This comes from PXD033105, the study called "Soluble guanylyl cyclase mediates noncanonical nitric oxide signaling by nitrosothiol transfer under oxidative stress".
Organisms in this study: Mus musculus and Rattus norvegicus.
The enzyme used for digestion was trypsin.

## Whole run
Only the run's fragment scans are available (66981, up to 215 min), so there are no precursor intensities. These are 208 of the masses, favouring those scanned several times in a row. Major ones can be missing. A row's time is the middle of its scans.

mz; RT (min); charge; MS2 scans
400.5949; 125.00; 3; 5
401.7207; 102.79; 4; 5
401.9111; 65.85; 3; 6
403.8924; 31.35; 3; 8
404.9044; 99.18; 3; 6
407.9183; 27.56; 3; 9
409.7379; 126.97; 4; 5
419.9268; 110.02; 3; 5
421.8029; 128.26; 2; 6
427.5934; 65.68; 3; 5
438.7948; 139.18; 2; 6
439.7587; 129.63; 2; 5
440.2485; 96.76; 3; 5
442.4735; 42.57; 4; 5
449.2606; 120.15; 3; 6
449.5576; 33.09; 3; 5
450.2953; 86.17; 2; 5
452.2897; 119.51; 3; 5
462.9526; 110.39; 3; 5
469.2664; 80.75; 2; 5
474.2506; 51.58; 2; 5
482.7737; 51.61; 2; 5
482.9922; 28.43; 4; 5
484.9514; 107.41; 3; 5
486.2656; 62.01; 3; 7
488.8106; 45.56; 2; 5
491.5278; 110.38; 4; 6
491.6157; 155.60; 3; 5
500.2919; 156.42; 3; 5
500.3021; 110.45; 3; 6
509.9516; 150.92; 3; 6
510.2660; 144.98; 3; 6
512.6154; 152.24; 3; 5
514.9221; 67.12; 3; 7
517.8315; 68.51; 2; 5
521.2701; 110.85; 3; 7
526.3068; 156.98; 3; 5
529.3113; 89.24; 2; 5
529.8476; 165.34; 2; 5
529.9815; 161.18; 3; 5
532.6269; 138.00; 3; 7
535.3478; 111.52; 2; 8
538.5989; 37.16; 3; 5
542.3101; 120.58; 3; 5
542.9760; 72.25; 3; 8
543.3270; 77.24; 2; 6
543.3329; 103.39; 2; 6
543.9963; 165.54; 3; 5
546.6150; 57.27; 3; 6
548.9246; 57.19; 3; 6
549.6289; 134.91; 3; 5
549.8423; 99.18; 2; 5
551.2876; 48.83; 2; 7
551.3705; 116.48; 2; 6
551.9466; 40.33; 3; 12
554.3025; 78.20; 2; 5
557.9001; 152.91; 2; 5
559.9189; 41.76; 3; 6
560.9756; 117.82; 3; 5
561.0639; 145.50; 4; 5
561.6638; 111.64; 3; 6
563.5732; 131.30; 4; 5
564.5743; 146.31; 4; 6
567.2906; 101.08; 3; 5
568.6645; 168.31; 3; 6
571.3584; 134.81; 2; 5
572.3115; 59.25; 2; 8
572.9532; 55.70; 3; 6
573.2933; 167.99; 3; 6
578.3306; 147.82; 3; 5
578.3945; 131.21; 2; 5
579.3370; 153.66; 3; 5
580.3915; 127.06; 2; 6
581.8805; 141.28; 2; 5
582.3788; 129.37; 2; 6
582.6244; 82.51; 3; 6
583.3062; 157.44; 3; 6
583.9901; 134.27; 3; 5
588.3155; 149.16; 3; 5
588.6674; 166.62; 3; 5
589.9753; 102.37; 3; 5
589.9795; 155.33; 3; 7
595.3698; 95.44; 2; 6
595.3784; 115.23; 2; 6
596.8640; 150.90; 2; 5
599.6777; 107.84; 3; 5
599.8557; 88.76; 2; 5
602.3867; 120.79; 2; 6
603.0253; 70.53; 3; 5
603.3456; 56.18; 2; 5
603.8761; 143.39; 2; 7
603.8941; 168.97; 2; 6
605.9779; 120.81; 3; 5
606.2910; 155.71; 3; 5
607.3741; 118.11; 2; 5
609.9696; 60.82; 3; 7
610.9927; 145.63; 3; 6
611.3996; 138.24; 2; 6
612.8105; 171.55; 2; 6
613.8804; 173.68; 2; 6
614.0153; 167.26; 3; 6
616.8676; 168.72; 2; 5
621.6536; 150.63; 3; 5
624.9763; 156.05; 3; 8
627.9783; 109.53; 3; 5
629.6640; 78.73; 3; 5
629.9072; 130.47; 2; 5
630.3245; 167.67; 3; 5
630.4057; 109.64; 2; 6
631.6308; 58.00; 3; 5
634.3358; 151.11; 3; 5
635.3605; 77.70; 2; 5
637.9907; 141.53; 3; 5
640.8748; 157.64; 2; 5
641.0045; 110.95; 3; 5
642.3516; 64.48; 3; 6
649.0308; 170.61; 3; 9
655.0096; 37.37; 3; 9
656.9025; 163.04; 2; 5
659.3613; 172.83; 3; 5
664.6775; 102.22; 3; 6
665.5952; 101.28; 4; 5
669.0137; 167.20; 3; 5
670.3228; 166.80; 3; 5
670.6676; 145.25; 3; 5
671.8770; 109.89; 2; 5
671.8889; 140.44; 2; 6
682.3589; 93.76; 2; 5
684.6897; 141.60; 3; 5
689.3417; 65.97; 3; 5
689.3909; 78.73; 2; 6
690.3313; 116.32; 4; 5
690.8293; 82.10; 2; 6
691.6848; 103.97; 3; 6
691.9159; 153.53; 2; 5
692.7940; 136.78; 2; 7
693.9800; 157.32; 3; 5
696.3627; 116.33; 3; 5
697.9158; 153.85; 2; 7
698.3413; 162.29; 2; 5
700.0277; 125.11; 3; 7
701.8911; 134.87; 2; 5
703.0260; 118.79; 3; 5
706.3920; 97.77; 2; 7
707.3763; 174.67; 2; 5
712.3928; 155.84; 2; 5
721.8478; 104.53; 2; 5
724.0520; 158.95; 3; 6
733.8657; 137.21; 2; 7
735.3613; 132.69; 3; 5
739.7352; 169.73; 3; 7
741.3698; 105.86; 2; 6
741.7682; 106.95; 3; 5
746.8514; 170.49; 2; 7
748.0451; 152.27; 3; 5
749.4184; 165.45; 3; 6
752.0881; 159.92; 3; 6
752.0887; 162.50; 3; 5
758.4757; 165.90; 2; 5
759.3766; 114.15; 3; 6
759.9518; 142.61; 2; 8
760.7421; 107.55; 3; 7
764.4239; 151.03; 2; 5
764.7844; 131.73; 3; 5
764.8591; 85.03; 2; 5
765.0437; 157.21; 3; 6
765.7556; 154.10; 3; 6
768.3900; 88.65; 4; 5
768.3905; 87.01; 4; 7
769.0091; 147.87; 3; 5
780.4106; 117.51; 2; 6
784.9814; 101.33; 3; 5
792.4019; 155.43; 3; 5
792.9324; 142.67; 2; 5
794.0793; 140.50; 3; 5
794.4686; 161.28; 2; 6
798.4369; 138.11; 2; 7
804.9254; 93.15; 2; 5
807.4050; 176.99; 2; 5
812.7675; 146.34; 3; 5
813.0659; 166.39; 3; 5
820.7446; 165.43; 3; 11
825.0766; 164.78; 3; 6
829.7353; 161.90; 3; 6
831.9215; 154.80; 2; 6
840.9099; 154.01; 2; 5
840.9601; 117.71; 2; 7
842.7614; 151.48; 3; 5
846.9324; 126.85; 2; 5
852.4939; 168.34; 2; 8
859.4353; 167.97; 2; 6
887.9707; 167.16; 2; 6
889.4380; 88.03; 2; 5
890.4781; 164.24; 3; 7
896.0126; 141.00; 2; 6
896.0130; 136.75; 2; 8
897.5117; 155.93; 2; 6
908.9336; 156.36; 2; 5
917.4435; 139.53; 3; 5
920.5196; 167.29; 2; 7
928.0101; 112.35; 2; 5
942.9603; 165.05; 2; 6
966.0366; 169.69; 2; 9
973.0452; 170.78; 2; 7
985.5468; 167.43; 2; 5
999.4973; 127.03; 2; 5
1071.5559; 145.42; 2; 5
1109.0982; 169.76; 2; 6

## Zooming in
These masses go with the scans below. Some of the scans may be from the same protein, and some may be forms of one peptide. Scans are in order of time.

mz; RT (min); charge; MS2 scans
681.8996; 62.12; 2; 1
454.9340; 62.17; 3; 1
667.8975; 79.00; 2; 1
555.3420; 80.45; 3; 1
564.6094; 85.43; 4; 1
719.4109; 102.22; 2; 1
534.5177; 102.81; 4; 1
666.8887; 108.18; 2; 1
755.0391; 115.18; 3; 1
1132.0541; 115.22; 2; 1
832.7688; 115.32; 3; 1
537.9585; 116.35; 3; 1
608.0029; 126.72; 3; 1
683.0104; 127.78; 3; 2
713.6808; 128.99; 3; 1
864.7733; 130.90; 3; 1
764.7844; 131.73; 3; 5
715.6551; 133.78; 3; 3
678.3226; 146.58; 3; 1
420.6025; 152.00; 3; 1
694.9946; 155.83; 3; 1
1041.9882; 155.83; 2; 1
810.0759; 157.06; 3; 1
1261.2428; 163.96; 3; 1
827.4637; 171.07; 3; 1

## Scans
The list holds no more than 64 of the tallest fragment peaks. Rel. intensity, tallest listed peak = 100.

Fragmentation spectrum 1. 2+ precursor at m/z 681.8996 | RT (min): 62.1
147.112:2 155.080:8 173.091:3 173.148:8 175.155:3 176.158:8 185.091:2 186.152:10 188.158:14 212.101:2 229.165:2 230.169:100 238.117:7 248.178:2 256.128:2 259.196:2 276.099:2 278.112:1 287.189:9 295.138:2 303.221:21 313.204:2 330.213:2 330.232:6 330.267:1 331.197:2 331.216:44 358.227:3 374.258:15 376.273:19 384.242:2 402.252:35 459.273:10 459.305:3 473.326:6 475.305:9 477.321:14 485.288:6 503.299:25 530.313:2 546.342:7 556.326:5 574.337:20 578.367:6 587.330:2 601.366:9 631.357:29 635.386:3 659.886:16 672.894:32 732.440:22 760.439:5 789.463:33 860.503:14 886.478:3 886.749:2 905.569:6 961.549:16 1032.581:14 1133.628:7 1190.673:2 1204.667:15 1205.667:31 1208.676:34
Putative peptide: [TMT6plex]-TATAGPGTTK[TMT6plex] (confidence 99%)
Protein: Microtubule-associated protein 1B (Map1b, P15205, Rattus norvegicus)
Assigned peaks: 155.080 (int GP) | 173.091 (int AT) | 212.101 (int GPG) | 230.169 (tag ion) | 238.117 (int PGT-H2O) | 256.128 (int PGT) | 303.221 (a1) | 331.216 (b1) | 374.258 (a2) | 376.273 (y1) | 384.242 (b2-H2O) | 402.252 (b2) | 459.305 (y2-H2O) | 475.305 (a3) | 477.321 (y2) | 485.288 (b3-H2O) | 503.299 (b3) | 546.342 (a4) | 556.326 (b4-H2O) | 574.337 (b4) | 578.367 (y3) | 631.357 (b5) | 635.386 (y4) | 672.894 (precursor-H2O 2+) | 732.440 (y5) | 789.463 (y6) | 860.503 (y7) | 886.478 (b8) | 961.549 (y8) | 1032.581 (y9)

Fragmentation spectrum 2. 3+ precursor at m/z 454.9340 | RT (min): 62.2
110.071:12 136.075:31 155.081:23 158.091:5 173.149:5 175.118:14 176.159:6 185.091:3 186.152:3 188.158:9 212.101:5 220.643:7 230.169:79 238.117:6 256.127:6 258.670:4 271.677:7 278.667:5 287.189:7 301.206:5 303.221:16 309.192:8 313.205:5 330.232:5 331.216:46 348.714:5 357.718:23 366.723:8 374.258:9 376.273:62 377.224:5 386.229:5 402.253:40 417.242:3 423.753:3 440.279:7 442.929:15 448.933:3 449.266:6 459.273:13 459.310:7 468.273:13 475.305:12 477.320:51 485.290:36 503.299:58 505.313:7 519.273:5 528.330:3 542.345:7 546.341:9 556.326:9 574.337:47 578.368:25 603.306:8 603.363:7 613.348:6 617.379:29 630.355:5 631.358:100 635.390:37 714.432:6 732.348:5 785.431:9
Same neutral mass as scan 1, at another charge and at about the same time. The peaks in common include scan 1's b2, b3, b4, b5, y1, y2, y3 and y4.
Putative peptide: [TMT6plex]-TATAGPGTTK[TMT6plex] (confidence 99%)
Protein: Microtubule-associated protein 1B (Map1b, P15205, Rattus norvegicus)
Assigned peaks: 155.081 (int GP) | 212.101 (int GPG) | 230.169 (tag ion) | 238.117 (int PGT-H2O) | 256.127 (int PGT) | 303.221 (a1) | 309.192 (y4-H2O 2+) | 331.216 (b1) | 357.718 (y5-H2O 2+) | 366.723 (y5 2+) | 374.258 (a2) | 376.273 (y1) | 386.229 (y6-H2O 2+) | 402.253 (b2) | 448.933 (precursor-H2O 3+) | 459.310 (y2-H2O) | 475.305 (a3) | 477.320 (y2) | 485.290 (b3-H2O) | 503.299 (b3) | 546.341 (a4) | 556.326 (b4-H2O) | 574.337 (b4) | 578.368 (y3) | 603.363 (a5) | 613.348 (b5-H2O) | 617.379 (y4-H2O) | 631.358 (b5) | 635.390 (y4) | 714.432 (y5-H2O) | 785.431 (b7)

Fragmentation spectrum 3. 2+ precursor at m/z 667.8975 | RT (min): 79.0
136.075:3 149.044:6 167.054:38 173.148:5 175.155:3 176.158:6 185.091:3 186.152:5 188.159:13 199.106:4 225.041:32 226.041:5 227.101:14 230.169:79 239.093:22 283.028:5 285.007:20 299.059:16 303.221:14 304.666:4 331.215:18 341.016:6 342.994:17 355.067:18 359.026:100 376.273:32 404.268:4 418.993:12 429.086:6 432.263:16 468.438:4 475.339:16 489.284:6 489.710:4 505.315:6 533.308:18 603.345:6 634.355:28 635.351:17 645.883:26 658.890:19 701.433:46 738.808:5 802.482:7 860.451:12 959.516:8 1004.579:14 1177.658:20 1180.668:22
Putative peptide: [TMT6plex]-TTTTPEVK[TMT6plex] (confidence 99%)
Protein: Microtubule-associated protein 1B (Map1b, P15205, Rattus norvegicus)
Assigned peaks: 230.169 (tag ion) | 303.221 (a1) | 331.215 (b1) | 376.273 (y1) | 404.268 (a2) | 432.263 (b2) | 475.339 (y2) | 505.315 (a3) | 533.308 (b3) | 634.355 (b4) | 658.890 (precursor-H2O 2+) | 701.433 (y4) | 802.482 (y5) | 860.451 (b6) | 959.516 (b7) | 1004.579 (y7)

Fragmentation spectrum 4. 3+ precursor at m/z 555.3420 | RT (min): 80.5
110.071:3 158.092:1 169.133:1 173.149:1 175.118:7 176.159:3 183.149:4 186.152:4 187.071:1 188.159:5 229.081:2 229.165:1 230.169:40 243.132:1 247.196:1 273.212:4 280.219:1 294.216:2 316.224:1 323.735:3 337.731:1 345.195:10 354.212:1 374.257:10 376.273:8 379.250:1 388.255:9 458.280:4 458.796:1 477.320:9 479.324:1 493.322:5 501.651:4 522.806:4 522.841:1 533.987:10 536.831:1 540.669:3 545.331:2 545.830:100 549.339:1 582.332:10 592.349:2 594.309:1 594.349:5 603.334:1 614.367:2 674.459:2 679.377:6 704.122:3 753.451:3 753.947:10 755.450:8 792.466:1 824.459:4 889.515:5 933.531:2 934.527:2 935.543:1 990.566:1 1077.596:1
Putative peptide: [TMT6plex]-K[TMT6plex]STPLSDTK[TMT6plex] (confidence 99%)
Protein: Microtubule-associated protein 1B (Map1b, P15205, Rattus norvegicus)
Assigned peaks: 230.169 (tag ion) | 294.216 (b1 2+) | 337.731 (b2 2+) | 376.273 (y1) | 379.250 (b3-H2O 2+) | 388.255 (b3 2+) | 477.320 (y2) | 493.322 (b5 2+) | 536.831 (b6 2+) | 549.339 (precursor-H2O 3+) | 592.349 (y3) | 594.349 (b7 2+) | 674.459 (b2) | 679.377 (y4) | 792.466 (y5) | 889.515 (y6) | 990.566 (y7) | 1077.596 (y8)

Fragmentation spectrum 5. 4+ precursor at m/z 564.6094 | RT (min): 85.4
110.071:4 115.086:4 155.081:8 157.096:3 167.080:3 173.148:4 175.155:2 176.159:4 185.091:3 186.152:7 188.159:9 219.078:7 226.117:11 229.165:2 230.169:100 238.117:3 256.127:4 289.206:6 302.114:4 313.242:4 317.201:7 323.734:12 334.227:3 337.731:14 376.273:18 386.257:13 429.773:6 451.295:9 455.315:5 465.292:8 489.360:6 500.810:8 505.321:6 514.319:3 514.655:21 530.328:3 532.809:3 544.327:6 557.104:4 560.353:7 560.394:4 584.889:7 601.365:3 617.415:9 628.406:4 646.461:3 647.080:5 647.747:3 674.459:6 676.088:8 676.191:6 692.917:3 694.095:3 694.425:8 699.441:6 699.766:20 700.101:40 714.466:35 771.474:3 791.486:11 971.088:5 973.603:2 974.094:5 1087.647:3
Putative peptide: [TMT6plex]-SK[TMT6plex]PSAASPK[TMT6plex]PGALK[TMT6plex] (confidence 99%)
Protein: Microtubule-associated protein 1B (Map1b, P15205, Rattus norvegicus)
Assigned peaks: 226.117 (int PGA) | 230.169 (tag ion) | 238.117 (int PSA-H2O) | 256.127 (int PSA) | 289.206 (a1) | 317.201 (b1) | 337.731 (b2 2+) | 376.273 (y1) | 386.257 (b3 2+) | 429.773 (b4 2+) | 465.292 (b5 2+) | 489.360 (y2) | 500.810 (b6 2+) | 514.655 (b9 3+) | 544.327 (b7 2+) | 560.353 (precursor-NH3 4+) | 560.394 (y3) | 584.889 (y7 2+) | 617.415 (y4) | 628.406 (y8 2+) | 646.461 (a2) | 647.080 (y13 3+) | 674.459 (b2) | 699.441 (y10 2+) | 714.466 (y5) | 771.474 (b9 2+) | 791.486 (y12 2+) | 1087.647 (b7)

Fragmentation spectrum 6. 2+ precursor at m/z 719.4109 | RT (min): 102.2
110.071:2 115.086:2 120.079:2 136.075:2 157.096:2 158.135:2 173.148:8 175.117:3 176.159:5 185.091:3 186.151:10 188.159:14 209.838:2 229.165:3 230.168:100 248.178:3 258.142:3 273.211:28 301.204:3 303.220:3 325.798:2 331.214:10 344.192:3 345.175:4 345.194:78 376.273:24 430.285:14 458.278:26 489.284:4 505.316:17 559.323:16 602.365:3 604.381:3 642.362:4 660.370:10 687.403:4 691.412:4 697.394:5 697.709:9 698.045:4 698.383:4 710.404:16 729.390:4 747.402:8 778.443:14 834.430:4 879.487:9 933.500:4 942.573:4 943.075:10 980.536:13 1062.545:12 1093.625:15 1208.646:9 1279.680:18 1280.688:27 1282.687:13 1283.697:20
Putative peptide: [TMT6plex]-DLTTSSVEK[TMT6plex] (confidence 99%)
Protein: Microtubule-associated protein 1B (Map1b, P15205, Rattus norvegicus)
Assigned peaks: 230.168 (tag ion) | 345.194 (b1) | 376.273 (y1) | 430.285 (a2) | 458.278 (b2) | 505.316 (y2) | 559.323 (b3) | 604.381 (y3) | 642.362 (b4-H2O) | 660.370 (b4) | 691.412 (y4) | 710.404 (precursor-H2O 2+) | 729.390 (b5-H2O) | 747.402 (b5) | 778.443 (y5) | 834.430 (b6) | 879.487 (y6) | 933.500 (b7) | 980.536 (y7) | 1062.545 (b8) | 1093.625 (y8)

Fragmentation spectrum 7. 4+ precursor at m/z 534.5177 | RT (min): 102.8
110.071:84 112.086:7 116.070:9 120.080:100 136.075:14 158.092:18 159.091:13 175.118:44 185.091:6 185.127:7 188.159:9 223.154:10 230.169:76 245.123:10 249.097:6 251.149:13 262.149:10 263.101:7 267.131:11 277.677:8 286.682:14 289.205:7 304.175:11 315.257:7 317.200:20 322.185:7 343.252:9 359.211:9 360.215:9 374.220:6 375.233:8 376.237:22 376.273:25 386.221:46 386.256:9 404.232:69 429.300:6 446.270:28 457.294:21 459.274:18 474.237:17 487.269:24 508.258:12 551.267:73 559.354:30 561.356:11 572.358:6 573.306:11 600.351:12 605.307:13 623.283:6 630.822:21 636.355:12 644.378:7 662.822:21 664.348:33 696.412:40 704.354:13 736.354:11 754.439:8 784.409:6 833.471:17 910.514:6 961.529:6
Putative peptide: [TMT6plex]-SSM[Oxidation]LFDTM[Oxidation]QHHLALSR (confidence 99%)
Protein: Microtubule-associated protein 1B (Map1b, P15205, Rattus norvegicus)
Assigned peaks: 110.071 (imm H) | 112.086 (imm R-NH3) | 120.080 (imm F) | 158.092 (y1-NH3) | 175.118 (y1) | 185.127 (int LA) | 223.154 (int HL-CO) | 230.169 (tag ion) | 245.123 (y2-NH3) | 251.149 (int HL) | 262.149 (y2) | 263.101 (int FD) | 289.205 (a1) | 317.200 (b1) | 322.185 (int HLA) | 375.233 (y3) | 376.237 (a2) | 386.221 (b2-H2O) | 404.232 (b2) | 446.270 (y4) | 487.269 (b3-CH4SO) | 551.267 (b3) | 559.354 (y5) | 573.306 (y10-CH4SO 2+) | 600.351 (b4-CH4SO) | 605.307 (y10 2+) | 630.822 (y11-CH4SO 2+) | 636.355 (a4) | 662.822 (y11 2+) | 664.348 (b4) | 696.412 (y6) | 704.354 (y12-CH4SO 2+) | 736.354 (y12 2+) | 833.471 (y7) | 961.529 (y8)

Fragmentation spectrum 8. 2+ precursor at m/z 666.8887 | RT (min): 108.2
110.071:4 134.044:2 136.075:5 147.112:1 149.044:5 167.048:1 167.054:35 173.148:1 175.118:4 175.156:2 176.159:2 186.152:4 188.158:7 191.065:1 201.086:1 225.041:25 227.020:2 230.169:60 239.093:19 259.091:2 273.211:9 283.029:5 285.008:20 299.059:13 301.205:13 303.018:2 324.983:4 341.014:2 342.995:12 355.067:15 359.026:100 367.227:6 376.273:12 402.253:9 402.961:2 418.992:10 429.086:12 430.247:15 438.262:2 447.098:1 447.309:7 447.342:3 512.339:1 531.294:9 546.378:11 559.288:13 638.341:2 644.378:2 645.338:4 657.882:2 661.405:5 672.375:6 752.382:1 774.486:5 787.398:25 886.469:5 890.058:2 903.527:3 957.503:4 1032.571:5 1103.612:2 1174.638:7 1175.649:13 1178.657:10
Putative peptide: [TMT6plex]-AEEIDVAK[TMT6plex] (confidence 99%)
Protein: Microtubule-associated protein 1B (Map1b, P15205, Rattus norvegicus)
Assigned peaks: 230.169 (tag ion) | 273.211 (a1) | 301.205 (b1) | 376.273 (y1) | 402.253 (a2) | 430.247 (b2) | 447.309 (y2) | 531.294 (a3) | 546.378 (y3) | 559.288 (b3) | 644.378 (y4-NH3) | 657.882 (precursor-H2O 2+) | 661.405 (y4) | 672.375 (b4) | 774.486 (y5) | 787.398 (b5) | 886.469 (b6) | 903.527 (y6) | 957.503 (b7) | 1032.571 (y7)

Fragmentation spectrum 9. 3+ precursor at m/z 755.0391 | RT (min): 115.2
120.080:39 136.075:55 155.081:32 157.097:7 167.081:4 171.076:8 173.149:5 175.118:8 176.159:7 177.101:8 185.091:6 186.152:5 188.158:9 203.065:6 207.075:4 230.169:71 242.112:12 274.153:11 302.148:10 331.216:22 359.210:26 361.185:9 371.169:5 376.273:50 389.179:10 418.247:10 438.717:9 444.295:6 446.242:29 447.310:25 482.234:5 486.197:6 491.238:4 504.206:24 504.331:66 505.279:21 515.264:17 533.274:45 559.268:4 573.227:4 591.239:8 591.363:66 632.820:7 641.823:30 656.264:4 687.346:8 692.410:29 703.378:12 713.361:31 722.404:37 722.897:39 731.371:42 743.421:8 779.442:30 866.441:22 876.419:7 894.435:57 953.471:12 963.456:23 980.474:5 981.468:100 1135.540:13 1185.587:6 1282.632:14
Putative peptide: [TMT6plex]-ESSPTYSPGFSDSTSGAK[TMT6plex] (confidence 99%)
Protein: Microtubule-associated protein 1B (Map1b, P15205, Rattus norvegicus)
Assigned peaks: 120.080 (imm F) | 136.075 (imm Y) | 155.081 (int PG) | 157.097 (int SP-CO) | 167.081 (int SP-H2O) | 185.091 (int SP) | 203.065 (int SD) | 230.169 (tag ion) | 242.112 (int SPG) | 302.148 (int PGF) | 331.216 (a1) | 359.210 (b1) | 376.273 (y1) | 389.179 (int SPGF) | 418.247 (a2) | 446.242 (b2) | 447.310 (y2) | 504.206 (int PGFSD) | 504.331 (y3) | 505.279 (a3) | 515.264 (b3-H2O) | 533.274 (b3) | 591.239 (int PGFSDS) | 591.363 (y4) | 632.820 (y11-H2O 2+) | 641.823 (y11 2+) | 692.410 (y5) | 703.378 (a5) | 713.361 (b5-H2O) | 731.371 (b5) | 779.442 (y6) | 866.441 (a6) | 876.419 (b6-H2O) | 894.435 (b6) | 953.471 (a7) | 963.456 (b7-H2O) | 981.468 (b7) | 1135.540 (b9) | 1185.587 (y10)

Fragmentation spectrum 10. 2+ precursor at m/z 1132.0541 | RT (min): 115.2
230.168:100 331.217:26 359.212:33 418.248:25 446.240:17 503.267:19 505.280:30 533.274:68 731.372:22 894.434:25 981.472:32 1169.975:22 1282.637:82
The same neutral mass as scan 9, in a different charge state and at about the same time. The peaks in common include that scan's b1, b2, b3, b5, b6 and b7.
Putative peptide: [TMT6plex]-ESSPTYSPGFSDSTSGAK[TMT6plex] (confidence 90%)
Protein: Microtubule-associated protein 1B (Map1b, P15205, Rattus norvegicus)
Assigned peaks: 230.168 (tag ion) | 331.217 (a1) | 359.212 (b1) | 418.248 (a2) | 446.240 (b2) | 505.280 (a3) | 533.274 (b3) | 731.372 (b5) | 894.434 (b6) | 981.472 (b7)

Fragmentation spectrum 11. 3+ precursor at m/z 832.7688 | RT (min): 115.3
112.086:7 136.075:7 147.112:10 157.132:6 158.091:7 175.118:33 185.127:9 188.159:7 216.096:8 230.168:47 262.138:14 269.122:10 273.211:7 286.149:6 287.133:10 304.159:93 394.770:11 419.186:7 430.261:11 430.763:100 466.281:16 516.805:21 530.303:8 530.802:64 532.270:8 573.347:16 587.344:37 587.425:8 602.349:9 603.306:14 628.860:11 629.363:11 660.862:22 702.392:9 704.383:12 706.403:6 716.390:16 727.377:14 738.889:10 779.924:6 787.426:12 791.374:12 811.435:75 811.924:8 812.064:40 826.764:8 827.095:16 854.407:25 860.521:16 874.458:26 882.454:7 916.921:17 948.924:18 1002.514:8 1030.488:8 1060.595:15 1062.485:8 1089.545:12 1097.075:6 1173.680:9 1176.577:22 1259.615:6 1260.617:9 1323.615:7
Putative peptide: [TMT6plex]-K[TMT6plex]ASDAEIM[Oxidation]SSQSALALDER (confidence 99%)
Protein: Microtubule-associated protein 1B (Map1b, P15205, Rattus norvegicus)
Assigned peaks: 112.086 (imm R-NH3) | 157.132 (int AL-CO) | 158.091 (y1-NH3) | 175.118 (y1) | 185.127 (int AL) | 216.096 (int SQ) | 230.168 (tag ion) | 286.149 (y2-H2O) | 287.133 (y2-NH3) | 304.159 (y2) | 419.186 (y3) | 430.763 (b4 2+) | 466.281 (b5 2+) | 530.802 (b6 2+) | 532.270 (y4) | 587.344 (b7 2+) | 587.425 (b1) | 603.306 (y5) | 660.862 (b8 2+) | 704.383 (b9 2+) | 716.390 (y6) | 738.889 (b10-H2O 2+) | 787.426 (y7) | 811.435 (precursor-CH4SO 3+) | 811.924 (b11 2+) | 826.764 (precursor-H2O 3+) | 827.095 (precursor-NH3 3+) | 860.521 (b4) | 874.458 (y8) | 1002.514 (y9) | 1060.595 (b6) | 1089.545 (y10) | 1097.075 (b17 2+) | 1173.680 (b7) | 1176.577 (y11) | 1259.615 (y12-CH4SO) | 1260.617 (y12-CH4SO isotope) | 1323.615 (y12)

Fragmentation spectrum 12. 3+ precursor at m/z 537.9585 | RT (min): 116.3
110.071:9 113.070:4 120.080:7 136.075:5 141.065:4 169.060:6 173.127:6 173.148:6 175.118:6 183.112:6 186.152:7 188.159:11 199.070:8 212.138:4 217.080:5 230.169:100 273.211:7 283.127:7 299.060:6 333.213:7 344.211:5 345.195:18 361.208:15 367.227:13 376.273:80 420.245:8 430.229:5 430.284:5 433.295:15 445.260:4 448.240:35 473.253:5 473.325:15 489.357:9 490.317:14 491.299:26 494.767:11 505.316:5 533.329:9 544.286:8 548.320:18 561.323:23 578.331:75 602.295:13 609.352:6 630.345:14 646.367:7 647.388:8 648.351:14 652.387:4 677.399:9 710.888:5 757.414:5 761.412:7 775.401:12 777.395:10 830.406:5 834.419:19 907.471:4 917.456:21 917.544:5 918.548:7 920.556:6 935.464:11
Putative peptide: [TMT6plex]-MSISEGTVSDK[TMT6plex] (confidence 99%)
Protein: Microtubule-associated protein 1B (Map1b, P15205, Rattus norvegicus)
Assigned peaks: 199.070 (int SE-H2O) | 217.080 (int SE) | 230.169 (tag ion) | 333.213 (a1) | 361.208 (b1) | 376.273 (y1) | 420.245 (a2) | 430.229 (b2-H2O) | 448.240 (b2) | 491.299 (y2) | 533.329 (a3) | 561.323 (b3) | 578.331 (y3) | 630.345 (b4-H2O) | 648.351 (b4) | 677.399 (y4) | 761.412 (y5-NH3) | 777.395 (b5) | 834.419 (b6) | 907.471 (a7) | 917.456 (b7-H2O) | 935.464 (b7)

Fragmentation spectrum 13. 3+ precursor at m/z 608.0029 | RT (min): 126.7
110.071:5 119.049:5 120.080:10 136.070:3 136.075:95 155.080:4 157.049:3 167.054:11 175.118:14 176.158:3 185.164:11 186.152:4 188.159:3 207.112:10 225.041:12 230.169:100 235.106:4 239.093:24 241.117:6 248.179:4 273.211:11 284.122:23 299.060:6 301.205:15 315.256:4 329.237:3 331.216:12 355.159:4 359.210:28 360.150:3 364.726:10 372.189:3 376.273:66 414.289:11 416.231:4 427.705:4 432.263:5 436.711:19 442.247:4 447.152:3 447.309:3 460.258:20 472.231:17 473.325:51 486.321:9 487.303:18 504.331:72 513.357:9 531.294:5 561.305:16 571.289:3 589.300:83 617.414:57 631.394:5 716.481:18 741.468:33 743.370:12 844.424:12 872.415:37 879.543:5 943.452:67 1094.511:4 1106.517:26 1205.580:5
Putative peptide: [TMT6plex]-ETEPGEAYVIQK[TMT6plex] (confidence 99%)
Protein: Microtubule-associated protein 1B (Map1b, P15205, Rattus norvegicus)
Assigned peaks: 136.075 (imm Y) | 155.080 (int PG) | 207.112 (int AY-CO) | 230.169 (tag ion) | 235.106 (int AY) | 284.122 (int EPG) | 331.216 (a1) | 355.159 (int PGEA) | 359.210 (b1) | 376.273 (y1) | 432.263 (a2) | 442.247 (b2-H2O) | 460.258 (b2) | 486.321 (y2-H2O) | 487.303 (y2-NH3) | 504.331 (y2) | 561.305 (a3) | 571.289 (b3-H2O) | 589.300 (b3) | 617.414 (y3) | 716.481 (y4) | 743.370 (b5) | 844.424 (a6) | 872.415 (b6) | 879.543 (y5) | 943.452 (b7) | 1106.517 (b8) | 1205.580 (b9)

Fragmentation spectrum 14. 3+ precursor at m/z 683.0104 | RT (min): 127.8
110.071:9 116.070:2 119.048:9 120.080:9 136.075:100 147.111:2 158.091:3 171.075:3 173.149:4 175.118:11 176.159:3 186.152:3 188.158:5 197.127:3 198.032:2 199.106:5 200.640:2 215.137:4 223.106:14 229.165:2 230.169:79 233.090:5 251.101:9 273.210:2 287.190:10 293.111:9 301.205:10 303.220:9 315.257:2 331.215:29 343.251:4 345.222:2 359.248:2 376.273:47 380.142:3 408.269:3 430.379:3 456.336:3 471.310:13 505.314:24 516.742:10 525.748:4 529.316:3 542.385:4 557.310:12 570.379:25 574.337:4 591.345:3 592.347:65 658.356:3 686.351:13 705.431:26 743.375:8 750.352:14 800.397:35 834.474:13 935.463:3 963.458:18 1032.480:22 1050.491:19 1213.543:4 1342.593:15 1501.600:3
Putative peptide: [TMT6plex]-TPEEGGYSYEISEK[TMT6plex] (confidence 99%)
Protein: Microtubule-associated protein 1B (Map1b, P15205, Rattus norvegicus)
Assigned peaks: 136.075 (imm Y) | 223.106 (int YS-CO) | 230.169 (tag ion) | 233.090 (int YS-H2O) | 251.101 (int YS) | 293.111 (int YE) | 303.220 (a1) | 331.215 (b1) | 359.248 (y1-NH3) | 376.273 (y1) | 380.142 (int SYE) | 505.314 (y2) | 529.316 (a3) | 557.310 (b3) | 574.337 (y3-H2O) | 592.347 (y3) | 658.356 (a4) | 686.351 (b4) | 705.431 (y4) | 743.375 (b5) | 800.397 (b6) | 834.474 (y5) | 935.463 (a7) | 963.458 (b7) | 1032.480 (b8-H2O) | 1050.491 (b8) | 1213.543 (b9) | 1342.593 (b10)

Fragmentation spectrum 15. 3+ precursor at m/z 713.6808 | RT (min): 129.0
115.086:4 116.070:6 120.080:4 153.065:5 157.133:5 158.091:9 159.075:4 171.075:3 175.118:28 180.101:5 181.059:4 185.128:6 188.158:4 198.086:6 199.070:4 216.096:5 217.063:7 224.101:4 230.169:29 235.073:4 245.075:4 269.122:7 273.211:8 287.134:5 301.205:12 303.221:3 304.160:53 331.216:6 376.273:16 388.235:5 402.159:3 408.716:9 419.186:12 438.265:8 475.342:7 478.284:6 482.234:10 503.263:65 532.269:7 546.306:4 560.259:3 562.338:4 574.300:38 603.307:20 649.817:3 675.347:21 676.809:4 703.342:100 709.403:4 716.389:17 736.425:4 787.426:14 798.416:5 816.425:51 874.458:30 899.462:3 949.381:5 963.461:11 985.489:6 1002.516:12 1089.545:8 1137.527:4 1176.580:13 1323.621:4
Compared with scan 11, the neutral mass is about 357.26 Da lighter. Recurring here: scan 11's y5, y6, y7, y8, y9, y10, y11 and y12. Moved by the same mass: scan 11's b4 to 503.263 (b3 here), b6 to 703.342 (b5 here), b7 to 816.425 (b6 here).
Putative peptide: [TMT6plex]-ASDAEIM[Oxidation]SSQSALALDER (confidence 99%)
Protein: Microtubule-associated protein 1B (Map1b, P15205, Rattus norvegicus)
Assigned peaks: 157.133 (int AL-CO) | 158.091 (y1-NH3) | 159.075 (int SA) | 175.118 (y1) | 185.128 (int AL) | 198.086 (int SQ-H2O) | 216.096 (int SQ) | 217.063 (int M[Oxidation]S-H2O) | 230.169 (tag ion) | 235.073 (int M[Oxidation]S) | 245.075 (int DE) | 273.211 (a1) | 287.134 (y2-NH3) | 301.205 (b1) | 304.160 (y2) | 388.235 (b2) | 402.159 (y3-NH3) | 419.186 (y3) | 503.263 (b3) | 532.269 (y4) | 546.306 (a4) | 574.300 (b4) | 603.307 (y5) | 675.347 (a5) | 703.342 (b5) | 716.389 (y6) | 787.426 (y7) | 798.416 (b6-H2O) | 816.425 (b6) | 874.458 (y8) | 899.462 (b7-CH4SO) | 963.461 (b7) | 985.489 (y9-NH3) | 1002.516 (y9) | 1089.545 (y10) | 1137.527 (b9) | 1176.580 (y11) | 1323.621 (y12)

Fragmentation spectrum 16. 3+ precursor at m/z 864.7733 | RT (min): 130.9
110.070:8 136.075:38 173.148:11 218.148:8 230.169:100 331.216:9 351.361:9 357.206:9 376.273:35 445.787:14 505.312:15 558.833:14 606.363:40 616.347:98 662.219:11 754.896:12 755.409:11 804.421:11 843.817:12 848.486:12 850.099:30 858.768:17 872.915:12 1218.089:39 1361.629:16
Putative peptide: [TMT6plex]-TTK[TMT6plex]TPEDGGYSC[Methylthio]EITEK[TMT6plex] (confidence 99%)
Protein: Microtubule-associated protein 1B (Map1b, P15205, Rattus norvegicus)
Assigned peaks: 136.075 (imm Y) | 230.169 (tag ion) | 331.216 (b1) | 376.273 (y1) | 445.787 (b4 2+) | 505.312 (y2) | 558.833 (b6 2+) | 606.363 (y3) | 616.347 (b7 2+) | 754.896 (b10 2+) | 848.486 (y5) | 858.768 (precursor-H2O 3+) | 872.915 (b12 2+) | 1361.629 (y10)

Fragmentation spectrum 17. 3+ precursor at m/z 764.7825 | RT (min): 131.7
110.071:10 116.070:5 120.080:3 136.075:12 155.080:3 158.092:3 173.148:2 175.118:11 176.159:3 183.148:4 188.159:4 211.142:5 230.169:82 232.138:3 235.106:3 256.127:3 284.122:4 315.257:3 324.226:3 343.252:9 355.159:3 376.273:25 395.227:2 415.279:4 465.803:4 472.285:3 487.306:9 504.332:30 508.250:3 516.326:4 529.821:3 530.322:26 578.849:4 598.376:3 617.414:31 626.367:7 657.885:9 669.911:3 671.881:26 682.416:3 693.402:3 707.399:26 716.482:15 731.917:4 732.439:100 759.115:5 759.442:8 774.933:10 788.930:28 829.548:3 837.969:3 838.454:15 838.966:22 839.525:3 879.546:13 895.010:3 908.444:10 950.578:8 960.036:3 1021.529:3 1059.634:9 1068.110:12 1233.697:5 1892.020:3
Against scan 13, this peptide measures about 470.34 Da heavier. The peaks in common include scan 13's y1, y2, y3, y4 and y5. Shifted by that mass: scan 13's b1 to 829.548 (b3 here), b3 to 1059.634 (b5 here).
Putative peptide: [TMT6plex]-LK[TMT6plex]ETEPGEAYVIQK[TMT6plex] (confidence 99%)
Protein: Microtubule-associated protein 1B (Map1b, P15205, Rattus norvegicus)
Assigned peaks: 136.075 (imm Y) | 155.080 (int PG) | 230.169 (tag ion) | 235.106 (int AY) | 284.122 (int EPG) | 315.257 (a1) | 343.252 (b1) | 355.159 (int PGEA) | 376.273 (y1) | 415.279 (b3 2+) | 465.803 (b4 2+) | 487.306 (y2-NH3) | 504.332 (y2) | 530.322 (b5 2+) | 578.849 (b6 2+) | 617.414 (y3) | 671.881 (b8 2+) | 707.399 (b9 2+) | 716.482 (y4) | 788.930 (b10 2+) | 829.548 (b3) | 879.546 (y5) | 895.010 (b12 2+) | 950.578 (y6) | 1059.634 (b5) | 1233.697 (y9)

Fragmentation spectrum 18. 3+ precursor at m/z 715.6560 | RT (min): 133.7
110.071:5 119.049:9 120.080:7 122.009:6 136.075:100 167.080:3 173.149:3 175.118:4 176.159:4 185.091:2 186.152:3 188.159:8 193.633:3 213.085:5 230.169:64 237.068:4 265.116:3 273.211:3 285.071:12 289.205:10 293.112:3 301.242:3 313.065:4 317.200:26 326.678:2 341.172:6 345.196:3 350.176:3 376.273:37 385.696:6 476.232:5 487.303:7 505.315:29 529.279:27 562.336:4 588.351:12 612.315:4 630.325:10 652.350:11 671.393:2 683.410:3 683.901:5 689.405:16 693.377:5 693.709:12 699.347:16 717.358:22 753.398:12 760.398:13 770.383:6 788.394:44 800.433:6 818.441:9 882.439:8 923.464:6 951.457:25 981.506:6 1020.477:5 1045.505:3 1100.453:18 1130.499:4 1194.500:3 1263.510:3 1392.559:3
Putative peptide: [TMT6plex]-SPDTSAYC[Methylthio]YETM[Oxidation]EK[TMT6plex] (confidence 99%)
Protein: Microtubule-associated protein 1B (Map1b, P15205, Rattus norvegicus)
Assigned peaks: 136.075 (imm Y) | 185.091 (int PD-CO) | 213.085 (int PD) | 230.169 (tag ion) | 265.116 (int YE-CO) | 285.071 (int YC[Methylthio]-CO) | 289.205 (a1) | 293.112 (int YE) | 313.065 (int YC[Methylthio]) | 317.200 (b1) | 326.678 (y3 2+) | 376.273 (y1) | 487.303 (y2-H2O) | 505.315 (y2) | 529.279 (b3) | 588.351 (y3-CH4SO) | 612.315 (b4-H2O) | 630.325 (b4) | 652.350 (y3) | 699.347 (b5-H2O) | 717.358 (b5) | 753.398 (y4) | 760.398 (a6) | 770.383 (b6-H2O) | 788.394 (b6) | 818.441 (y5-CH4SO) | 882.439 (y5) | 923.464 (a7) | 951.457 (b7) | 981.506 (y6-CH4SO) | 1045.505 (y6) | 1100.453 (b8) | 1130.499 (y7-CH4SO) | 1194.500 (y7) | 1263.510 (b9) | 1392.559 (b10)

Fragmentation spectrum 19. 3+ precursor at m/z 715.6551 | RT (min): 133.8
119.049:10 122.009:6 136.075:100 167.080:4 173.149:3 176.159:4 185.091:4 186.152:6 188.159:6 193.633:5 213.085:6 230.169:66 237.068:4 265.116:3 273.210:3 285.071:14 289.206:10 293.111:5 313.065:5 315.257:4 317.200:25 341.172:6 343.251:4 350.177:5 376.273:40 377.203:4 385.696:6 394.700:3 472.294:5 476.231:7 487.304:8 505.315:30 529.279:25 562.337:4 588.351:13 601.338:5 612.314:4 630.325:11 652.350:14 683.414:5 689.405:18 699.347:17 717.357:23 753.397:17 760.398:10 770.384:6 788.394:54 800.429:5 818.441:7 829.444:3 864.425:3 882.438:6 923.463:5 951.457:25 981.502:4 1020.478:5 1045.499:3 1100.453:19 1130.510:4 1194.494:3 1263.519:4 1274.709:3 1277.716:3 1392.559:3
Same precursor as scan 18 and at about the same time. The peaks in common include that scan's b10, y1, y2, y3, y4, y5, y6 and y7.
Putative peptide: [TMT6plex]-SPDTSAYC[Methylthio]YETM[Oxidation]EK[TMT6plex] (confidence 99%)
Protein: Microtubule-associated protein 1B (Map1b, P15205, Rattus norvegicus)
Assigned peaks: 136.075 (imm Y) | 185.091 (int PD-CO) | 213.085 (int PD) | 230.169 (tag ion) | 265.116 (int YE-CO) | 285.071 (int YC[Methylthio]-CO) | 289.206 (a1) | 293.111 (int YE) | 313.065 (int YC[Methylthio]) | 317.200 (b1) | 376.273 (y1) | 377.203 (y4 2+) | 487.304 (y2-H2O) | 505.315 (y2) | 529.279 (b3) | 588.351 (y3-CH4SO) | 612.314 (b4-H2O) | 630.325 (b4) | 652.350 (y3) | 699.347 (b5-H2O) | 717.357 (b5) | 753.397 (y4) | 760.398 (a6) | 770.384 (b6-H2O) | 788.394 (b6) | 818.441 (y5-CH4SO) | 864.425 (y5-H2O) | 882.438 (y5) | 923.463 (a7) | 951.457 (b7) | 981.502 (y6-CH4SO) | 1045.499 (y6) | 1100.453 (b8) | 1194.494 (y7) | 1263.519 (b9) | 1392.559 (b10)

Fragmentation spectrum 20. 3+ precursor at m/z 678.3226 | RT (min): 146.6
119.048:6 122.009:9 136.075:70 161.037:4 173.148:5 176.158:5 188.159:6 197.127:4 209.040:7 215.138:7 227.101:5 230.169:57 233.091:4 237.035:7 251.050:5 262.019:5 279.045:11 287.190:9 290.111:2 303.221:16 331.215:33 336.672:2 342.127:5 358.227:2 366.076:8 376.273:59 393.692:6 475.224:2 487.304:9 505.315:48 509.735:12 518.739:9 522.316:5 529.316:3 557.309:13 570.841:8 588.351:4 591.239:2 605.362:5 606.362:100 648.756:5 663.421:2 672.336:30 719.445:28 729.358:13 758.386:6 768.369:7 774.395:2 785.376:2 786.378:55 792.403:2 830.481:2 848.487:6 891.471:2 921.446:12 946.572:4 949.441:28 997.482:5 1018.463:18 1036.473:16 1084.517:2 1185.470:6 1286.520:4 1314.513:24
Relative to scan 16, the neutral mass is about 559.35 Da lighter. Shared peaks include scan 16's b1, y1, y2, y3 and y5.
Putative peptide: [TMT6plex]-TPEDGGYSC[Methylthio]EITEK[TMT6plex] (confidence 99%)
Protein: Microtubule-associated protein 1B (Map1b, P15205, Rattus norvegicus)
Assigned peaks: 136.075 (imm Y) | 197.127 (int IT-H2O) | 209.040 (int SC[Methylthio]-CO) | 215.138 (int IT) | 227.101 (int PE) | 230.169 (tag ion) | 237.035 (int SC[Methylthio]) | 251.050 (int C[Methylthio]E-CO) | 279.045 (int C[Methylthio]E) | 303.221 (a1) | 331.215 (b1) | 342.127 (int PED) | 366.076 (int SC[Methylthio]E) | 376.273 (y1) | 487.304 (y2-H2O) | 505.315 (y2) | 529.316 (a3) | 557.309 (b3) | 588.351 (y3-H2O) | 606.362 (y3) | 672.336 (b4) | 719.445 (y4) | 729.358 (b5) | 758.386 (a6) | 768.369 (b6-H2O) | 786.378 (b6) | 830.481 (y5-H2O) | 848.487 (y5) | 921.446 (a7) | 949.441 (b7) | 997.482 (y6) | 1018.463 (b8-H2O) | 1036.473 (b8) | 1084.517 (y7) | 1185.470 (b9) | 1286.520 (a10) | 1314.513 (b10)
Probable second peptide in the scan: [TMT6plex]-AGPYSSVPPPSVSLSK[TMT6plex]/3 at m/z 677.72, with 358.227 (b2) | 663.421 (y4) | 792.403 (b6) | 891.471 (b7) | 946.572 (y7)

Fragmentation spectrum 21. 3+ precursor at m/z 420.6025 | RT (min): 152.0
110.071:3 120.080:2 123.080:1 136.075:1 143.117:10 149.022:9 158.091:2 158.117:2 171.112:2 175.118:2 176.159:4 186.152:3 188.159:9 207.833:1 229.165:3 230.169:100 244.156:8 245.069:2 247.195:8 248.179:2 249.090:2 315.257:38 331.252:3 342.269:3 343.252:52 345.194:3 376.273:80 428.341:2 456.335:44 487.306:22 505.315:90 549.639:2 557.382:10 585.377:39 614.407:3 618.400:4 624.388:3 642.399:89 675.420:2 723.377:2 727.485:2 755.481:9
Putative peptide: [TMT6plex]-ILEGLEK[TMT6plex] (confidence 98%)
Protein: Microtubule-associated protein 1B (Map1b, P15205, Rattus norvegicus) (or a close relative)
Assigned peaks: 143.117 (int GL-CO) | 171.112 (int GL) | 230.169 (tag ion) | 244.156 (y2-H2O 2+) | 315.257 (a1) | 343.252 (b1) | 376.273 (y1) | 428.341 (a2) | 456.335 (b2) | 487.306 (y2-H2O) | 505.315 (y2) | 557.382 (a3) | 585.377 (b3) | 614.407 (a4) | 618.400 (y3) | 624.388 (b4-H2O) | 642.399 (b4) | 675.420 (y4) | 727.485 (a5) | 755.481 (b5)

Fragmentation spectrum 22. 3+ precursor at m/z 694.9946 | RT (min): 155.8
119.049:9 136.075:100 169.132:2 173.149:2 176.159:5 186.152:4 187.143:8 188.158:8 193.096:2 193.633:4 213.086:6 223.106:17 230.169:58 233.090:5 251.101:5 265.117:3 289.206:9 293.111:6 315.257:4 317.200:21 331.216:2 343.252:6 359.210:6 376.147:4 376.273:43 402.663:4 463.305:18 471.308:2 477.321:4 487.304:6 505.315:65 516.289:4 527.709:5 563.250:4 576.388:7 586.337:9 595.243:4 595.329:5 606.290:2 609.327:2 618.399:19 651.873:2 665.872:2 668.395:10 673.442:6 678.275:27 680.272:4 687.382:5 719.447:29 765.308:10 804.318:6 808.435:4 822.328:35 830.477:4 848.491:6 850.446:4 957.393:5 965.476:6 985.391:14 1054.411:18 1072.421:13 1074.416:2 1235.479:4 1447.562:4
Putative peptide: [TMT6plex]-SPC[Methylthio]DSGYSYETIEK[TMT6plex] (confidence 99%)
Protein: Microtubule-associated protein 1B (Map1b, P15205, Rattus norvegicus)
Assigned peaks: 136.075 (imm Y) | 223.106 (int YS-CO) | 230.169 (tag ion) | 233.090 (int YS-H2O) | 251.101 (int YS) | 265.117 (int YE-CO) | 289.206 (a1) | 293.111 (int YE) | 317.200 (b1) | 376.273 (y1) | 487.304 (y2-H2O) | 505.315 (y2) | 563.250 (b3) | 618.399 (y3) | 678.275 (b4) | 719.447 (y4) | 765.308 (b5) | 804.318 (b6-H2O) | 822.328 (b6) | 830.477 (y5-H2O) | 848.491 (y5) | 957.393 (a7) | 985.391 (b7) | 1054.411 (b8-H2O) | 1072.421 (b8) | 1235.479 (b9) | 1447.562 (b11-H2O)

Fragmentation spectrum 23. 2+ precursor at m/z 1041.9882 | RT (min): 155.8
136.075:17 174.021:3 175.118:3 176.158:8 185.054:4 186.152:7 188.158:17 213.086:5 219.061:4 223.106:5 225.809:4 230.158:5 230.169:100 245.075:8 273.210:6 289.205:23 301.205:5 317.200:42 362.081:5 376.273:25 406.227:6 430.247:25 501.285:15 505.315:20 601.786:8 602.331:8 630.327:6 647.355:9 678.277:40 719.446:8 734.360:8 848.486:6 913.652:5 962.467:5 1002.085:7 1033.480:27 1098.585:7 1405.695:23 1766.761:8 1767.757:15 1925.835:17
Same neutral mass as scan 22, in a different charge state and at about the same time. The peaks in common include scan 22's b1, b4, y1, y2, y4 and y5.
Putative peptide: [TMT6plex]-SPC[Methylthio]DSGYSYETIEK[TMT6plex] (confidence 99%)
Protein: Microtubule-associated protein 1B (Map1b, P15205, Rattus norvegicus)
Assigned peaks: 136.075 (imm Y) | 230.169 (tag ion) | 289.205 (a1) | 317.200 (b1) | 362.081 (int PC[Methylthio]D) | 376.273 (y1) | 505.315 (y2) | 678.277 (b4) | 719.446 (y4) | 848.486 (y5) | 1033.480 (precursor-NH3 2+) | 1098.585 (y7) | 1405.695 (y10) | 1766.761 (y13) | 1767.757 (y13 isotope)

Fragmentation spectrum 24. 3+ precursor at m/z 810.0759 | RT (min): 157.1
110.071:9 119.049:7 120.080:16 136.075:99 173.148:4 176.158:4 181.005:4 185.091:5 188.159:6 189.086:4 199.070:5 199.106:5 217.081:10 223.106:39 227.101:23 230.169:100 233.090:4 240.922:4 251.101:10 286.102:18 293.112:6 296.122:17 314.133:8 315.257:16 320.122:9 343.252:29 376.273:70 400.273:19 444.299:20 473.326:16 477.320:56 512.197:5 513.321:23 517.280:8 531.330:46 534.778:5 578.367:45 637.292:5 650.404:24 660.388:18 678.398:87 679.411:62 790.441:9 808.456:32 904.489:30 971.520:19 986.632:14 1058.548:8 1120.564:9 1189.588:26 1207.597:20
Putative peptide: [TMT6plex]-ITSFPESESYSYETTTK[TMT6plex] (confidence 99%)
Protein: Microtubule-associated protein 1B (Map1b, P15205, Rattus norvegicus)
Assigned peaks: 120.080 (imm F) | 136.075 (imm Y) | 189.086 (int TS) | 199.070 (int ES-H2O) | 199.106 (int PE-CO) | 217.081 (int ES) | 223.106 (int SY-CO) | 227.101 (int PE) | 230.169 (tag ion) | 233.090 (int SY-H2O) | 251.101 (int SY) | 293.112 (int YE) | 296.122 (int PES-H2O) | 314.133 (int PES) | 315.257 (a1) | 343.252 (b1) | 376.273 (y1) | 444.299 (b2) | 477.320 (y2) | 513.321 (b3-H2O) | 531.330 (b3) | 578.367 (y3) | 650.404 (a4) | 660.388 (b4-H2O) | 678.398 (b4) | 679.411 (y4) | 790.441 (y5-H2O) | 808.456 (y5) | 904.489 (b6) | 971.520 (y6) | 1058.548 (y7) | 1120.564 (b8) | 1189.588 (b9-H2O) | 1207.597 (b9)

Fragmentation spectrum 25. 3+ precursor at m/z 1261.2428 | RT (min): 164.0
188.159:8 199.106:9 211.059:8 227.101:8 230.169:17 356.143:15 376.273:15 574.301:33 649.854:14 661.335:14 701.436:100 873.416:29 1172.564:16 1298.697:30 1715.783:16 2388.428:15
Putative peptide: [TMT6plex]-GSAESPDEGITTTEGEGEC[Methylthio]EQTPEELEPVEK[TMT6plex] (confidence 60%) / other (confidence 40%)
Protein: Microtubule-associated protein 1B (Map1b, P15205, Rattus norvegicus), if the peptide is right
Assigned peaks: 199.106 (int TP) | 227.101 (int PE) | 230.169 (tag ion) | 356.143 (int PEE) | 376.273 (y1) | 574.301 (b4) | 649.854 (y9 2+) | 661.335 (b5) | 701.436 (y4) | 873.416 (b7) | 1172.564 (b10) | 1298.697 (y9)

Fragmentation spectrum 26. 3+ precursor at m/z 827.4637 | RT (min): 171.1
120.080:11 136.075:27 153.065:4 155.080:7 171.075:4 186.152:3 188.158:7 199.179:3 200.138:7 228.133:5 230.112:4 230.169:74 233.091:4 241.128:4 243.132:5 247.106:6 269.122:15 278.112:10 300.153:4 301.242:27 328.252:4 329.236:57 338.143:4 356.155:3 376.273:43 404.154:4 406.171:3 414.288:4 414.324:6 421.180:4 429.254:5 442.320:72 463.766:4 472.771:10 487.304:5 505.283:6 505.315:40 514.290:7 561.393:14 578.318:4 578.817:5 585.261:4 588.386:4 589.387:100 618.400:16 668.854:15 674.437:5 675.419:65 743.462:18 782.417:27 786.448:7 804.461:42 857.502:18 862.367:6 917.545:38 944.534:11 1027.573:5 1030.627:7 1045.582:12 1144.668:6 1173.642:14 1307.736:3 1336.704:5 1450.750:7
Relative to scan 21, this peptide measures about 1220.58 Da heavier. The peaks in common include that scan's y1, y2, y3 and y4.
Putative peptide: [TMT6plex]-VLFPGNSTQYNILEGLEK[TMT6plex] (confidence 99%)
Protein: Microtubule-associated protein 1B (Map1b, P15205, Rattus norvegicus)
Assigned peaks: 120.080 (imm F) | 136.075 (imm Y) | 155.080 (int PG) | 200.138 (int NI-CO) | 228.133 (int NI) | 230.112 (int TQ) | 230.169 (tag ion) | 243.132 (int LE) | 269.122 (int PGN) | 278.112 (int YN) | 300.153 (int LEG) | 301.242 (a1) | 329.236 (b1) | 356.155 (int PGNS) | 376.273 (y1) | 406.171 (int QYN) | 414.324 (a2) | 442.320 (b2) | 487.304 (y2-H2O) | 505.315 (y2) | 561.393 (a3) | 585.261 (int PGNSTQ) | 589.387 (b3) | 618.400 (y3) | 675.419 (y4) | 743.462 (b5) | 786.448 (y5-H2O) | 804.461 (y5) | 857.502 (b6) | 917.545 (y6) | 944.534 (b7) | 1027.573 (b8-H2O) | 1030.627 (y7) | 1045.582 (b8) | 1144.668 (y8) | 1173.642 (b9) | 1307.736 (y9) | 1336.704 (b10) | 1450.750 (b11)

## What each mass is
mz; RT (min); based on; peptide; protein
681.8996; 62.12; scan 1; [TMT6plex]-TATAGPGTTK[TMT6plex]; Map1b
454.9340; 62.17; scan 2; [TMT6plex]-TATAGPGTTK[TMT6plex]; Map1b
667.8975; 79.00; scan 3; [TMT6plex]-TTTTPEVK[TMT6plex]; Map1b
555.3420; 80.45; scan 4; [TMT6plex]-K[TMT6plex]STPLSDTK[TMT6plex]; Map1b
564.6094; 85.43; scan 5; [TMT6plex]-SK[TMT6plex]PSAASPK[TMT6plex]PGALK[TMT6plex]; Map1b
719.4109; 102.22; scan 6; [TMT6plex]-DLTTSSVEK[TMT6plex]; Map1b
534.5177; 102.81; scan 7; [TMT6plex]-SSM[Oxidation]LFDTM[Oxidation]QHHLALSR; Map1b
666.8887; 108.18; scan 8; [TMT6plex]-AEEIDVAK[TMT6plex]; Map1b
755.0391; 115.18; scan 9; [TMT6plex]-ESSPTYSPGFSDSTSGAK[TMT6plex]; Map1b
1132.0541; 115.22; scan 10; [TMT6plex]-ESSPTYSPGFSDSTSGAK[TMT6plex]; Map1b
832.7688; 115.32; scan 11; [TMT6plex]-K[TMT6plex]ASDAEIM[Oxidation]SSQSALALDER; Map1b
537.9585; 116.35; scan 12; [TMT6plex]-MSISEGTVSDK[TMT6plex]; Map1b
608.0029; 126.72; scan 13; [TMT6plex]-ETEPGEAYVIQK[TMT6plex]; Map1b
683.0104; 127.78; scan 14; [TMT6plex]-TPEEGGYSYEISEK[TMT6plex]; Map1b
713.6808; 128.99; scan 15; [TMT6plex]-ASDAEIM[Oxidation]SSQSALALDER; Map1b
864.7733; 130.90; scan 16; [TMT6plex]-TTK[TMT6plex]TPEDGGYSC[Methylthio]EITEK[TMT6plex]; Map1b
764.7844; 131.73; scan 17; [TMT6plex]-LK[TMT6plex]ETEPGEAYVIQK[TMT6plex]; Map1b
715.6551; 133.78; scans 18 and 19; [TMT6plex]-SPDTSAYC[Methylthio]YETM[Oxidation]EK[TMT6plex]; Map1b
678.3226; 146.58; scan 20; [TMT6plex]-TPEDGGYSC[Methylthio]EITEK[TMT6plex]; Map1b
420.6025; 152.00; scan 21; [TMT6plex]-ILEGLEK[TMT6plex]; Map1b (or a close relative)
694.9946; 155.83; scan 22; [TMT6plex]-SPC[Methylthio]DSGYSYETIEK[TMT6plex]; Map1b
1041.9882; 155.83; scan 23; [TMT6plex]-SPC[Methylthio]DSGYSYETIEK[TMT6plex]; Map1b
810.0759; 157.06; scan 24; [TMT6plex]-ITSFPESESYSYETTTK[TMT6plex]; Map1b
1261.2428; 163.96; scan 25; [TMT6plex]-GSAESPDEGITTTEGEGEC[Methylthio]EQTPEELEPVEK[TMT6plex] (uncertain); Map1b, if the peptide is right
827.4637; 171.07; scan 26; [TMT6plex]-VLFPGNSTQYNILEGLEK[TMT6plex]; Map1b

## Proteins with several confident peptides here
- Scans 1, 2, 3, 4, 5, 6, 7, 8, 9, 10, 11, 12, 13, 14, 15, 16, 17, 18, 19, 20, 21, 22, 23, 24 and 26: 21 peptides of Microtubule-associated protein 1B (Map1b, P15205, Rattus norvegicus). These scans cover residues 487-504, 739-747, 838-845, 860-873, 1469-1487, 1512-1522, 1784-1801, 1827-1851, 1908-1938, 1942-1955, 2007-2023, 2027-2040, 2258-2271, 2295-2302 and 2327-2336 of its 2461 residues. 1 of the peptides could also come from a close relative. Scan 25 may belong here too.